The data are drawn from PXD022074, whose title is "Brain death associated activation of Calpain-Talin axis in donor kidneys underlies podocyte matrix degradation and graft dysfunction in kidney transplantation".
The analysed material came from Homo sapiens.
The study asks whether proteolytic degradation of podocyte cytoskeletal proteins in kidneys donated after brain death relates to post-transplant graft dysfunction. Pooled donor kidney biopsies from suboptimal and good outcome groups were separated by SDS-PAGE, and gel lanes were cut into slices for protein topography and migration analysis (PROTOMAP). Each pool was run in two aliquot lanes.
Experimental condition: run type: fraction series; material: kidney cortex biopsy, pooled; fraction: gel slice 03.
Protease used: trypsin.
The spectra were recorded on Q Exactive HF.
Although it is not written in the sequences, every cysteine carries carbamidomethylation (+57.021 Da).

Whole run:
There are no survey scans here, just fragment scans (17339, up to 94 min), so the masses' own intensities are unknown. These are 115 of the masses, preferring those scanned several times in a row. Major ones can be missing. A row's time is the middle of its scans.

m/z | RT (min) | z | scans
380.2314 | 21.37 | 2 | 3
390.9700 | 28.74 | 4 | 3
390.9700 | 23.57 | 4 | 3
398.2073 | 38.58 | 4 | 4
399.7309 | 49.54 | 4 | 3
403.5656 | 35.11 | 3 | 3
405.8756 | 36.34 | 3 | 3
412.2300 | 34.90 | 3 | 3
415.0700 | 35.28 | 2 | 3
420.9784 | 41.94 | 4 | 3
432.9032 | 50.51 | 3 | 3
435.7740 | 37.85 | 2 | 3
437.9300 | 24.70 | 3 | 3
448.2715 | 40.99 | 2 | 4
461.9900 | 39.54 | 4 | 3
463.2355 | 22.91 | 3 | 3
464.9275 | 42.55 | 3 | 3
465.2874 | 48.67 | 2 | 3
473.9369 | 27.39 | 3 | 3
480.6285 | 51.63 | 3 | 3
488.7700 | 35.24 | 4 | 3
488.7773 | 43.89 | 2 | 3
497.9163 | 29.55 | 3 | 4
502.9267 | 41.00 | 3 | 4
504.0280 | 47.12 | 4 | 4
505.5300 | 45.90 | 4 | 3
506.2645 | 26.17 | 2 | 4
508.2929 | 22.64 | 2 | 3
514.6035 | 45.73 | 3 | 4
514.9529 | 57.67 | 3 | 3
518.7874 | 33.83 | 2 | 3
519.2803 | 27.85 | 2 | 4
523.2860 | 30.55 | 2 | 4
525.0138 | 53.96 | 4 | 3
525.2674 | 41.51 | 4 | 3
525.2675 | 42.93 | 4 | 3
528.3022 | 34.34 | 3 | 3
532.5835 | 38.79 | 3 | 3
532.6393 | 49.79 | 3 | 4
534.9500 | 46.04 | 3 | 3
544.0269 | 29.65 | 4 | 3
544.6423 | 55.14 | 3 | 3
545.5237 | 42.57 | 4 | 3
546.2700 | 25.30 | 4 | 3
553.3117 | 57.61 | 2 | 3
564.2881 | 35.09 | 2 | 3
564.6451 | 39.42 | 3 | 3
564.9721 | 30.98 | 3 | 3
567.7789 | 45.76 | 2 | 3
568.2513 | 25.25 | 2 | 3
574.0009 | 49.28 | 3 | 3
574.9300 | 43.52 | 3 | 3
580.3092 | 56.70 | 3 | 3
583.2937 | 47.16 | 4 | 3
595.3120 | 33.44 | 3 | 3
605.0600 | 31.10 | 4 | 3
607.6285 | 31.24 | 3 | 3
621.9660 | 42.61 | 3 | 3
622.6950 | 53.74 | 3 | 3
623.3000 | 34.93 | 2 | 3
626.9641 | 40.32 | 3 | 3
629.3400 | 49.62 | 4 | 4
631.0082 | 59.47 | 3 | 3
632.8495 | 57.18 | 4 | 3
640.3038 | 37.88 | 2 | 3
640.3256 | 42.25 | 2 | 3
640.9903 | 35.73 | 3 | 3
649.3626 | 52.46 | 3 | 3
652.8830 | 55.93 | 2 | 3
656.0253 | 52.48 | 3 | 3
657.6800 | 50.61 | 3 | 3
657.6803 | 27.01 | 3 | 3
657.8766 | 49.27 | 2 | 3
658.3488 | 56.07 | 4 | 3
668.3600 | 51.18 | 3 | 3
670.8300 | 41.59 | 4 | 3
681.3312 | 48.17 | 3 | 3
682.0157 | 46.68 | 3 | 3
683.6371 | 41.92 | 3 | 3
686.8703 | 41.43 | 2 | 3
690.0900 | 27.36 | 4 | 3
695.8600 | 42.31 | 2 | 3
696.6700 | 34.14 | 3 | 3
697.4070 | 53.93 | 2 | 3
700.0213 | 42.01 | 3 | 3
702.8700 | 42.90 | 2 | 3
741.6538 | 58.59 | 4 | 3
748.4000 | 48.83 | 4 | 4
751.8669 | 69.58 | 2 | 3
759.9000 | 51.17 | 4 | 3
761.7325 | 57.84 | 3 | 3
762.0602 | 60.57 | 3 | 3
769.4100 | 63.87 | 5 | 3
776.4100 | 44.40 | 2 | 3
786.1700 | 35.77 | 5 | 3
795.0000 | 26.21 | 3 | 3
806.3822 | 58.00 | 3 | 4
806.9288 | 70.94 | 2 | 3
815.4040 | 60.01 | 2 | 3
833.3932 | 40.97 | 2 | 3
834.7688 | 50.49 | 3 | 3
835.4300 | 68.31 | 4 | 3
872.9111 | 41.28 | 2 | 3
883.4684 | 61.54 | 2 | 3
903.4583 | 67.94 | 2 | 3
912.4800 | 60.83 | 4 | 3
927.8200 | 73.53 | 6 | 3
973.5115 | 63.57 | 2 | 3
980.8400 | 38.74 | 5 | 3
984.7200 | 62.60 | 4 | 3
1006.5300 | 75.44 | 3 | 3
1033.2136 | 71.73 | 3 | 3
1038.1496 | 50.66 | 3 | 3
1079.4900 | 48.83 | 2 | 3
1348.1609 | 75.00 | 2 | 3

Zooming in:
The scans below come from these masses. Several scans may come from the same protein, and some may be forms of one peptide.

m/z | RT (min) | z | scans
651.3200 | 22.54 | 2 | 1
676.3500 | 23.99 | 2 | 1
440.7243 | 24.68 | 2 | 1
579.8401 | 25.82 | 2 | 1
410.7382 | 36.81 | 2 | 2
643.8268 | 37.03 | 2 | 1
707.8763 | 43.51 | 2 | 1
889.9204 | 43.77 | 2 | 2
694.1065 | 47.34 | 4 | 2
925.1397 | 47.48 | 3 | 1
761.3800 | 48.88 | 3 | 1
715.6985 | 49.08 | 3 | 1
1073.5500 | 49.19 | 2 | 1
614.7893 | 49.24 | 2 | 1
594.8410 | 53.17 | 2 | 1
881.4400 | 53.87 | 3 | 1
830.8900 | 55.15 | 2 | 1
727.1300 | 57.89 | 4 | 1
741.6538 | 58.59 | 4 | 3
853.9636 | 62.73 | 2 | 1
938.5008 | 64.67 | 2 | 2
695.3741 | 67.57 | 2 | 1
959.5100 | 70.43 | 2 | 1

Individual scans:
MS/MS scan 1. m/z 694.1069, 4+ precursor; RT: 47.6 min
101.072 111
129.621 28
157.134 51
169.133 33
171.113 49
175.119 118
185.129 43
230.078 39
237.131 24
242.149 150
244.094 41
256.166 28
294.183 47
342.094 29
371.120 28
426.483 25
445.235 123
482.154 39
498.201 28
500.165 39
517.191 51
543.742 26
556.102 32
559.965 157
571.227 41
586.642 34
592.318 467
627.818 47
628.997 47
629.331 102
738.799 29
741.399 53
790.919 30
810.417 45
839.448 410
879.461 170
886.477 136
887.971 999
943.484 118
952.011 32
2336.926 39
Fragment ions:
imm(Q)	101.072
internal AL-CO	157.134
internal VA	171.113
y(1)+	175.119
internal AL	185.129
internal DN	230.078
internal LQ	242.149
internal NE	244.094
internal AAL	256.166
internal PPV	294.183
b(4)-NH3+	371.120
y(7)++	445.235
b(5)-NH3+	500.165
b(5)+	517.191
y(14)+++	559.965
y(15)+++	592.318
y(10)++	627.818
y(13)++	790.919
y(14)++	839.448
y(15)-NH3++	879.461
y(15)++	887.971
y(16)-NH3++	943.484
Rank 1: GTDNEVAALQPPVVQLHDSNPYPRR
Posterior probability: 0.90
Other contenders: -

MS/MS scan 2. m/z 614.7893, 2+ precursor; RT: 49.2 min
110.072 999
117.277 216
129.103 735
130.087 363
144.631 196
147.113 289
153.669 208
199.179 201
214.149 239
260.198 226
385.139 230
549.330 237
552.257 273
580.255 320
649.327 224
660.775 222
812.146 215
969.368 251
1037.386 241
Fragment ions:
imm(H)	110.072
y(1)-H2O+	129.103
y(1)-NH3+	130.087
y(1)+	147.113
y(2)+	260.198
b(5)+	580.255
y(5)+	649.327
b(8)+	969.368
Rank 1: [-17.0265]-QMSIHMEELK
Posterior probability: 0.90
Other contenders: -

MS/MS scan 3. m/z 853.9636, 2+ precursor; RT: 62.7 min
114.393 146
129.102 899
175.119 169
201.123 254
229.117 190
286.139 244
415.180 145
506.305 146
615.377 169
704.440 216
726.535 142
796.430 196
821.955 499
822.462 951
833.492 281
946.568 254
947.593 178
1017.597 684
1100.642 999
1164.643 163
Fragment ions:
y(1)+	175.119
a(2)+	201.123
b(2)+	229.117
b(3)+	286.139
b(4)+	415.180
y(4)+	506.305
y(6)+	704.440
precursor-CH4SO++	821.955
precursor-CH4SO++ 13C	822.462
y(7)+	833.492
y(8)+	946.568
y(9)+	1017.597
y(10)-CH4SO+	1100.642
y(10)+	1164.643
Rank 1: DLGEKM[+15.9949]ALEVVFLAR
Posterior probability: 0.99
Other contenders: -

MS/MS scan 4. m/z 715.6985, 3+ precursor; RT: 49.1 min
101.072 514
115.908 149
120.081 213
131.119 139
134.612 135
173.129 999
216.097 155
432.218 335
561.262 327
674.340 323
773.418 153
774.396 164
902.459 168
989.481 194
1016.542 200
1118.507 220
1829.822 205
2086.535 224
Fragment ions:
imm(Q)	101.072
a(2)+	173.129
internal QS	216.097
y(4)+	432.218
y(5)+	561.262
y(6)+	674.340
y(7)+	773.418
y(8)+	902.459
y(9)+	989.481
Rank 1: SLQSQLQNKESEVLEGAER
Posterior probability: 0.90
Other contenders: -

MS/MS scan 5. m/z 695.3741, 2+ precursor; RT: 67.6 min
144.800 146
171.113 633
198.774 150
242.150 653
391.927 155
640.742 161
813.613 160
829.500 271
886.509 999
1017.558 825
Fragment ions:
b(2)+	171.113
b(3)+	242.150
y(7)+	829.500
y(8)+	886.509
y(9)+	1017.558
Rank 1: LGAMMGPLILMSR
Posterior probability: 0.90
Other contenders: -

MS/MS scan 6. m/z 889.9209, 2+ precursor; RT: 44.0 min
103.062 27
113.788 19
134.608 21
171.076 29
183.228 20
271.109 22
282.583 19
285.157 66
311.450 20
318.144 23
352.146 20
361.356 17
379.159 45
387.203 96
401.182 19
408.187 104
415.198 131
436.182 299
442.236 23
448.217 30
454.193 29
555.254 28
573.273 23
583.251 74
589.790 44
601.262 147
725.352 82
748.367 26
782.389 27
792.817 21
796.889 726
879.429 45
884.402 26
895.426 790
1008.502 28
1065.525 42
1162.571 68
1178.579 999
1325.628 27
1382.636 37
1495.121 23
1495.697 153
Fragment ions:
internal P[+15.9949]G	171.076
internal P[+15.9949]GF	318.144
b(4)-H2O+	379.159
internal PP[+15.9949]GF	415.198
b(5)-H2O+	436.182
y(4)+	442.236
y(9)++	448.217
b(5)+	454.193
b(6)-H2O+	583.251
y(12)++	589.790
b(6)+	601.262
y(7)+	725.352
y(15)++	748.367
y(8)+	782.389
y(16)++	796.889
b(9)+	884.402
y(9)+	895.426
y(10)+	1008.502
y(11)+	1065.525
y(12)+	1178.579
y(13)+	1325.628
y(15)+	1495.697
Rank 1: EGPP[+15.9949]GFP[+15.9949]GLP[+15.9949]GP[+15.9949]P[+15.9949]GPP[+15.9949]GR
Posterior probability: 0.65
Other contenders: -

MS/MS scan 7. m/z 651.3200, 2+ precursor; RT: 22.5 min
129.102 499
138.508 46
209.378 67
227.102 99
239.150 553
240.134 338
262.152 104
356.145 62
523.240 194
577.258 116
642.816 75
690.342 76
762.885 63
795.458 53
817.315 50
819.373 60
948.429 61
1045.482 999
Fragment ions:
internal PE	227.102
b(2)-H2O+	239.150
b(2)-NH3+	240.134
y(2)+	262.152
internal PEE	356.145
y(9)++	523.240
y(5)+	577.258
y(6)+	690.342
y(8)+	948.429
y(9)+	1045.482
Rank 1: QKPEEIGEESR
Posterior probability: 0.99
Other contenders: -

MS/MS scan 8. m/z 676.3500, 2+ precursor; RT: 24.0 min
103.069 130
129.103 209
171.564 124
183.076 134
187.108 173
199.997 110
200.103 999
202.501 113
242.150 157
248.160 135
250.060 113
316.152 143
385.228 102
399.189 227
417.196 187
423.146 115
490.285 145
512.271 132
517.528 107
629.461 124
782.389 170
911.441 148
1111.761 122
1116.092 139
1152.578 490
Fragment ions:
y(1)-H2O+	129.103
b(2)-NH3+	183.076
b(2)+	200.103
internal QL	242.150
y(2)+	248.160
y(6)+	782.389
y(7)+	911.441
y(9)+	1152.578
Rank 1: AQLQEYQDKTK
Posterior probability: 0.90
Other contenders: -

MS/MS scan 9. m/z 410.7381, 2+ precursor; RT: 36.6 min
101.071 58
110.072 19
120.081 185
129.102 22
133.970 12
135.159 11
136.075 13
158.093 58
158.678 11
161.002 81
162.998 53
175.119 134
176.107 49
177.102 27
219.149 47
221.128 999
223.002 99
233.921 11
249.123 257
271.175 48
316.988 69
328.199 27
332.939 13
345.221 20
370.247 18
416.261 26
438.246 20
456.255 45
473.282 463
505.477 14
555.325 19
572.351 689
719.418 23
Fragment ions:
imm(F)	120.081
y(1)-NH3+	158.093
y(1)+	175.119
a(2)+	221.128
b(2)+	249.123
y(2)-NH3+	271.175
y(3)-NH3+	328.199
y(3)+	345.221
y(4)+	416.261
y(5)-NH3+	456.255
y(5)+	473.282
y(6)-NH3+	555.325
y(6)+	572.351
y(7)+	719.418
Rank 1: TFVGAGLR
Posterior probability: 0.99
Other contenders: -

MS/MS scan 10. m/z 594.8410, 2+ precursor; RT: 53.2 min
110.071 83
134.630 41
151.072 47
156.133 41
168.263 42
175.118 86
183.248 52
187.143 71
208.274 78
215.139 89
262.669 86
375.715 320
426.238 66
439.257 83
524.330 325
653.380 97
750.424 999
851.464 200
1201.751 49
Fragment ions:
imm(H)	110.071
y(1)+	175.118
internal LT-CO	187.143
internal LT	215.139
y(6)++	375.715
y(7)++	426.238
b(4)+	439.257
y(4)+	524.330
y(5)+	653.380
y(6)+	750.424
y(7)+	851.464
Rank 1: [-17.0265]-QLLTPEHVLR
Posterior probability: 0.99
Other contenders: -

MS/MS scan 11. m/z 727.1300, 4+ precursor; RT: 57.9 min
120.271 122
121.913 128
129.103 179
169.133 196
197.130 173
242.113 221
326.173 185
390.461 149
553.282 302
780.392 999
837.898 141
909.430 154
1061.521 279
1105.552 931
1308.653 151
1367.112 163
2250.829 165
Fragment ions:
internal VP-CO	169.133
internal VP	197.130
internal SGP	242.113
internal PVE	326.173
y(9)++	553.282
y(6)+	780.392
y(7)+	909.430
b(10)+	1061.521
y(9)+	1105.552
Rank 1: VQLRFDTGSGPAVLTSAVPVEPGQWHR with an M+1 precursor
Posterior probability: 0.55
Other contenders: VQ[+0.9840]LRFDTGSGPAVLTSAVPVEPGQWHR [0.05]
A deamidated peptide is hard to tell from a heavier isotope of the unmodified one.

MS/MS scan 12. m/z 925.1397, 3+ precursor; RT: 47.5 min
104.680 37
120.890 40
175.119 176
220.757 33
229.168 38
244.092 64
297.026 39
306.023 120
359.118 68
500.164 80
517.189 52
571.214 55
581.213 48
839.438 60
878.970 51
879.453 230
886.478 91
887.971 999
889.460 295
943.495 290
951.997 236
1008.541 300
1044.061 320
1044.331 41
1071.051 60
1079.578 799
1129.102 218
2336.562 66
The same neutral mass as scan 1, at another charge and at about the same time. Shared peaks include scan 1's b(5)+, y(1)+, y(14)++ and y(15)++.
Fragment ions:
y(1)+	175.119
internal NE	244.092
internal DNE	359.118
b(5)-NH3+	500.164
b(5)+	517.189
y(14)++	839.438
y(15)-H2O++	878.970
y(15)-NH3++	879.453
y(15)++	887.971
y(7)+	889.460
y(16)-NH3++	943.495
y(16)++	951.997
y(17)++	1008.541
y(18)++	1044.061
y(19)++	1079.578
y(20)++	1129.102
Rank 1: GTDNEVAALQPPVVQLHDSNPYPRR
Posterior probability: 0.90
Other contenders: -

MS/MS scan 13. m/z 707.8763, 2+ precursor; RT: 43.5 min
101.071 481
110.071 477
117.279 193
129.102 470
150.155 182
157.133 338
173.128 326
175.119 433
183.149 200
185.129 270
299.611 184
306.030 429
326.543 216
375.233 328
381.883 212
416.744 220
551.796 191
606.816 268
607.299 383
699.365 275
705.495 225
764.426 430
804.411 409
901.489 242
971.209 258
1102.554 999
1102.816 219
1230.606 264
Fragment ions:
imm(Q)	101.071
imm(H)	110.071
a(2)+	157.133
y(1)+	175.119
b(2)+	185.129
y(3)+	375.233
y(9)++	551.796
y(10)-H2O++	606.816
y(10)-NH3++	607.299
precursor-NH3++	699.365
y(6)+	764.426
y(7)+	901.489
y(9)+	1102.554
y(10)+	1230.606
Rank 1: ALQSNHFELSLR
Posterior probability: 0.99
Other contenders: -

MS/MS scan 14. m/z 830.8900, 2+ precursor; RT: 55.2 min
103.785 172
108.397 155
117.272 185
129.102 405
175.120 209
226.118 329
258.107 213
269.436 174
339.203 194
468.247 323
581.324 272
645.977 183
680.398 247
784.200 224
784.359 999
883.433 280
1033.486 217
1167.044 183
Fragment ions: nothing assigned
Rank 1: unknown

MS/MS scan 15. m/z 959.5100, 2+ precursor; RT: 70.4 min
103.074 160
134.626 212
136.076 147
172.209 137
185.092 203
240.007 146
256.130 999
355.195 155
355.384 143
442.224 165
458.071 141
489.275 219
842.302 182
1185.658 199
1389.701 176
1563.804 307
Fragment ions:
b(2)+	185.092
b(3)+	256.130
b(4)+	355.195
b(5)+	442.224
y(5)+	489.275
y(12)+	1185.658
y(16)+	1563.804
Rank 1: [+42.0106]-AAAVSSGFDGAIQLVSLGGR
Posterior probability: 0.40
Other contenders: -

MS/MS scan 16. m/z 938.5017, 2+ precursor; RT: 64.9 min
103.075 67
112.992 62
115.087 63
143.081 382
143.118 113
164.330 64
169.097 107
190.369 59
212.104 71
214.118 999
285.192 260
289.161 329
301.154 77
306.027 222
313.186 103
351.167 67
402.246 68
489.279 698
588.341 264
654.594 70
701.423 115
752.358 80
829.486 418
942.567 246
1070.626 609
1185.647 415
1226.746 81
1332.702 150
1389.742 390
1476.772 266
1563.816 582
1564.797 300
Fragment ions:
a(2)+	115.087
b(2)+	143.081
b(3)+	214.118
a(4)+	285.192
y(3)+	289.161
b(4)+	313.186
y(4)+	402.246
y(5)+	489.279
y(6)+	588.341
y(7)+	701.423
y(8)+	829.486
y(9)+	942.567
y(11)+	1070.626
y(12)+	1185.647
y(13)+	1332.702
y(14)+	1389.742
y(15)+	1476.772
y(16)+	1563.816
Rank 1: AAAVSSGFDGAIQLVSLGGR
Posterior probability: 0.99
Other contenders: -

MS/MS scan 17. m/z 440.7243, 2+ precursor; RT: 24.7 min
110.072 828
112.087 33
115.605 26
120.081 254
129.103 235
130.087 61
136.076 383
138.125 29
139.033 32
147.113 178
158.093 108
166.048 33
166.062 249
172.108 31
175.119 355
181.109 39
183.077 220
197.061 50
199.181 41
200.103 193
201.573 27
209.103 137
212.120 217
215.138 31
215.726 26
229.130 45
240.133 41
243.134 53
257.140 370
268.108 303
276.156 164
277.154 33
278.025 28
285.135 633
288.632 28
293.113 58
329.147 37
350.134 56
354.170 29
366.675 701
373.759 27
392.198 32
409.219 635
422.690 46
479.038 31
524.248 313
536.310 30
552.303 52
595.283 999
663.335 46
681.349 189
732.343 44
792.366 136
Fragment ions:
y(1)-H2O+	129.103
y(1)-NH3+	130.087
imm(Y)	136.076
y(1)+	147.113
a(2)+	172.108
b(2)-NH3+	183.077
b(2)+	200.103
y(2)+	276.156
b(3)+	329.147
y(4)+	552.303
y(5)-H2O+	663.335
y(5)+	681.349
Rank 1: AQEIYEK
Posterior probability: 0.95
Other contenders: -

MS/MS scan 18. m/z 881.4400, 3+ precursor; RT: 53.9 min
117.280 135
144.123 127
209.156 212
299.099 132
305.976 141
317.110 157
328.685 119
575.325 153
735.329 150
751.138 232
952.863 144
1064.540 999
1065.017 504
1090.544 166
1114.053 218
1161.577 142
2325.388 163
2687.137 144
Fragment ions:
b(4)-H2O+	299.099
b(4)+	317.110
y(5)+	575.325
y(20)++	1064.540
y(10)+	1090.544
y(21)++	1114.053
y(11)+	1161.577
Rank 1: DGGSVVGASVFYKDVAGLDTEGSKQR
Posterior probability: 0.60
Other contenders: -

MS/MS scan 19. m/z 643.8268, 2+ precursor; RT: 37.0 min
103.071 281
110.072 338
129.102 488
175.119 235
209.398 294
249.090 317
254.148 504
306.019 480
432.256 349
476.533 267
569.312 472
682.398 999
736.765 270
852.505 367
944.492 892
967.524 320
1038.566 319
Fragment ions:
imm(H)	110.072
y(1)+	175.119
b(2)+	249.090
y(4)+	432.256
y(5)+	569.312
y(6)+	682.398
y(8)+	852.505
y(9)+	967.524
y(10)+	1038.566
Rank 1: M[+15.9949]TADGILHTVGR
Posterior probability: 0.90
Other contenders: -

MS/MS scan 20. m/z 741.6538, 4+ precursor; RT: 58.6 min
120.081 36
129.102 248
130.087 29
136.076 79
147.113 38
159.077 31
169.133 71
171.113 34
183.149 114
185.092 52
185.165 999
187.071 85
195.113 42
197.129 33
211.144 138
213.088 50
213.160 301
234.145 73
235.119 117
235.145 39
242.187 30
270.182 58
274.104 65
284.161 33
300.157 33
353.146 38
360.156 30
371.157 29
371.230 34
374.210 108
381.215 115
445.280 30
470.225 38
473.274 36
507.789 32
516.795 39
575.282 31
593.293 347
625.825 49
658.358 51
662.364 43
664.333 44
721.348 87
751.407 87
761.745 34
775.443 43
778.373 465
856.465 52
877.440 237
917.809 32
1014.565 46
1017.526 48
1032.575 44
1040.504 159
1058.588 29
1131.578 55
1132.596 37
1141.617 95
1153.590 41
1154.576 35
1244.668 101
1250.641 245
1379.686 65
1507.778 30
Fragment ions:
imm(F)	120.081
y(1)-H2O+	129.102
y(1)-NH3+	130.087
imm(Y)	136.076
y(1)+	147.113
internal GE-CO	159.077
internal PV-CO	169.133
internal LG	171.113
internal PL-CO	183.149
internal SP	185.092
a(2)+	185.165
internal GE	187.071
internal PV	197.129
internal PL	211.144
internal PD	213.088
b(2)+	213.160
y(2)+	234.145
internal PH	235.119
a(3)+	242.187
b(3)+	270.182
internal GES	274.104
internal SPV	284.161
internal LGE	300.157
internal PDF	360.156
internal GESP	371.157
internal LKE	371.230
internal PLY	374.210
y(3)+	381.215
internal PLYV	473.274
y(5)-H2O+	575.282
y(5)+	593.293
y(12)++	625.825
internal PHTVLN	662.364
y(6)+	664.333
y(7)+	721.348
y(8)+	778.373
y(9)+	877.440
y(26)+++	917.809
y(10)+	1040.504
y(21)++	1141.617
y(11)+	1153.590
y(12)+	1250.641
y(13)+	1379.686
y(14)+	1507.778
Rank 1: VLGESPVPHTVLNLKEPLYVGGAPDFSK
Posterior probability: 0.99
Other contenders: -

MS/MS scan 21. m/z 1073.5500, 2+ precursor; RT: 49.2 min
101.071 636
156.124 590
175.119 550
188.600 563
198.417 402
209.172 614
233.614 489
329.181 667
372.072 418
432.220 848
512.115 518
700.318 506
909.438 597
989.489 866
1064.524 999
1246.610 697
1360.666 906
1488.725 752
Fragment ions:
imm(Q)	101.071
y(1)+	175.119
b(3)+	329.181
y(4)+	432.220
y(9)+	989.489
precursor-NH3++	1064.524
y(12)+	1360.666
y(13)+	1488.725
Rank 1: SLQSQLQNKESEVLEGAER with an M+1 precursor
Posterior probability: 0.85
Other contenders: -

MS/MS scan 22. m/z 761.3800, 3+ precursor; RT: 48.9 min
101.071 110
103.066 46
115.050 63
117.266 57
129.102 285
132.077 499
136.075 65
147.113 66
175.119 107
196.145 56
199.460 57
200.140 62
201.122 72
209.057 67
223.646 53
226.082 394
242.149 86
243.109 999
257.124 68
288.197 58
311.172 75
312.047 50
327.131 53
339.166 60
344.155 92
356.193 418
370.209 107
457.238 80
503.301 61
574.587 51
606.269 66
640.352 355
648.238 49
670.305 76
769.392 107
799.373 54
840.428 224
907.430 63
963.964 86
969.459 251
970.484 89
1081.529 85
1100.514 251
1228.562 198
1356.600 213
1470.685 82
Fragment ions:
imm(Q)	101.071
y(1)+	175.119
internal LS	201.122
b(2)-NH3+	226.082
internal QI	242.149
b(2)+	243.109
internal QQ	257.124
b(3)-NH3+	339.166
internal SQQ	344.155
b(3)+	356.193
internal QQL	370.209
internal LSQQ	457.238
y(4)+	503.301
y(10)-NH3++	606.269
y(5)+	640.352
y(11)-H2O++	670.305
y(6)+	769.392
y(7)+	840.428
y(15)++	907.430
y(16)++	963.964
y(8)+	969.459
y(9)+	1100.514
y(10)+	1228.562
y(12)+	1470.685
Rank 1: NQILSQQLQ[+0.9840]QMEAEHNTLR
Posterior probability: 0.45
Other contenders: NQILSQQ[+0.9840]LQQMEAEHNTLR [0.25]; NQILSQ[+0.9840]QLQQMEAEHNTLR [0.20]
Too few site-determining ions to place the modification firmly.

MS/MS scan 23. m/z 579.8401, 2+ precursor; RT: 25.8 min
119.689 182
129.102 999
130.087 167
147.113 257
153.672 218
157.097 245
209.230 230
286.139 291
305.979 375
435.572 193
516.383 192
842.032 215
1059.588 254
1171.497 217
Fragment ions:
a(2)+	129.102
y(1)-NH3+	130.087
y(1)+	147.113
b(2)+	157.097
b(3)+	286.139
y(4)+	516.383
Rank 1: VGEIEDKLKK
Posterior probability: 0.99
Other contenders: -

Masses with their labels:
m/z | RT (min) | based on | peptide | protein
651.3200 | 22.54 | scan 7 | QKPEEIGEESR | GOLGB1
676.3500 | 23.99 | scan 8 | AQLQEYQDKTK | GOLGB1
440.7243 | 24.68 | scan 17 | AQEIYEK | GOLGB1
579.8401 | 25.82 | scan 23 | VGEIEDKLKK | GOLGB1
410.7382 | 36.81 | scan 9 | TFVGAGLR | AGRN
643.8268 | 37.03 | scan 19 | M[+15.9949]TADGILHTVGR | SLC22A11
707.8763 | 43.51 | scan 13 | ALQSNHFELSLR | AGRN
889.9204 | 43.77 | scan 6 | EGPP[+15.9949]GFP[+15.9949]GLP[+15.9949]GP[+15.9949]P[+15.9949]GPP[+15.9949]GR (uncertain) | COL18A1, if the peptide is right
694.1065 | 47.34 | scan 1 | GTDNEVAALQPPVVQLHDSNPYPRR | COL18A1
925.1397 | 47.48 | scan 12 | GTDNEVAALQPPVVQLHDSNPYPRR | COL18A1
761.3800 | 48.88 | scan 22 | NQILSQQLQ[+0.9840]QMEAEHNTLR (site uncertain) | GOLGB1
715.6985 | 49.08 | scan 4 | SLQSQLQNKESEVLEGAER | GOLGB1
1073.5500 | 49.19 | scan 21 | SLQSQLQNKESEVLEGAER with an M+1 precursor | GOLGB1
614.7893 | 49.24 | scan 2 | [-17.0265]-QMSIHMEELK | GOLGB1
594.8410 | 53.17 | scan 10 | [-17.0265]-QLLTPEHVLR | AGRN
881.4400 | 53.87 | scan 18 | DGGSVVGASVFYKDVAGLDTEGSKQR (uncertain) | SPAG9, if the peptide is right
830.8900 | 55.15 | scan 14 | no label | -
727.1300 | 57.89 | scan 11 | VQLRFDTGSGPAVLTSAVPVEPGQWHR with an M+1 precursor (uncertain) | AGRN, if the peptide is right
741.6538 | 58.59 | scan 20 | VLGESPVPHTVLNLKEPLYVGGAPDFSK | a variant or close relative of AGRN
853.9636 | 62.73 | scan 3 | DLGEKM[+15.9949]ALEVVFLAR | AGRN
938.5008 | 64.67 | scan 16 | AAAVSSGFDGAIQLVSLGGR | AGRN
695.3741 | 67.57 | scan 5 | LGAMMGPLILMSR | SLC22A11
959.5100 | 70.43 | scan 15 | [+42.0106]-AAAVSSGFDGAIQLVSLGGR (only a guess) | AGRN, if the peptide is right

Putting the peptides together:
- Scans 2, 4, 7, 8, 17, 21, 22 and 23: 7 peptides of Golgin subfamily B member 1 (GOLGB1, Q14789). These scans cover residues 289-307, 703-709, 835-853, 1466-1476, 2242-2251, 2673-2682 and 2919-2929 of its 3259 residues.
- Scans 3, 9, 10, 13, 16 and 20: 6 peptides of Agrin (AGRN, O00468) or of its close relatives. Scans 11 and 15 may belong here too.
- Scans 5 and 19: 2 peptides of Solute carrier family 22 member 11 (SLC22A11, Q9NSA0). These scans cover residues 462-486 of its 550 residues.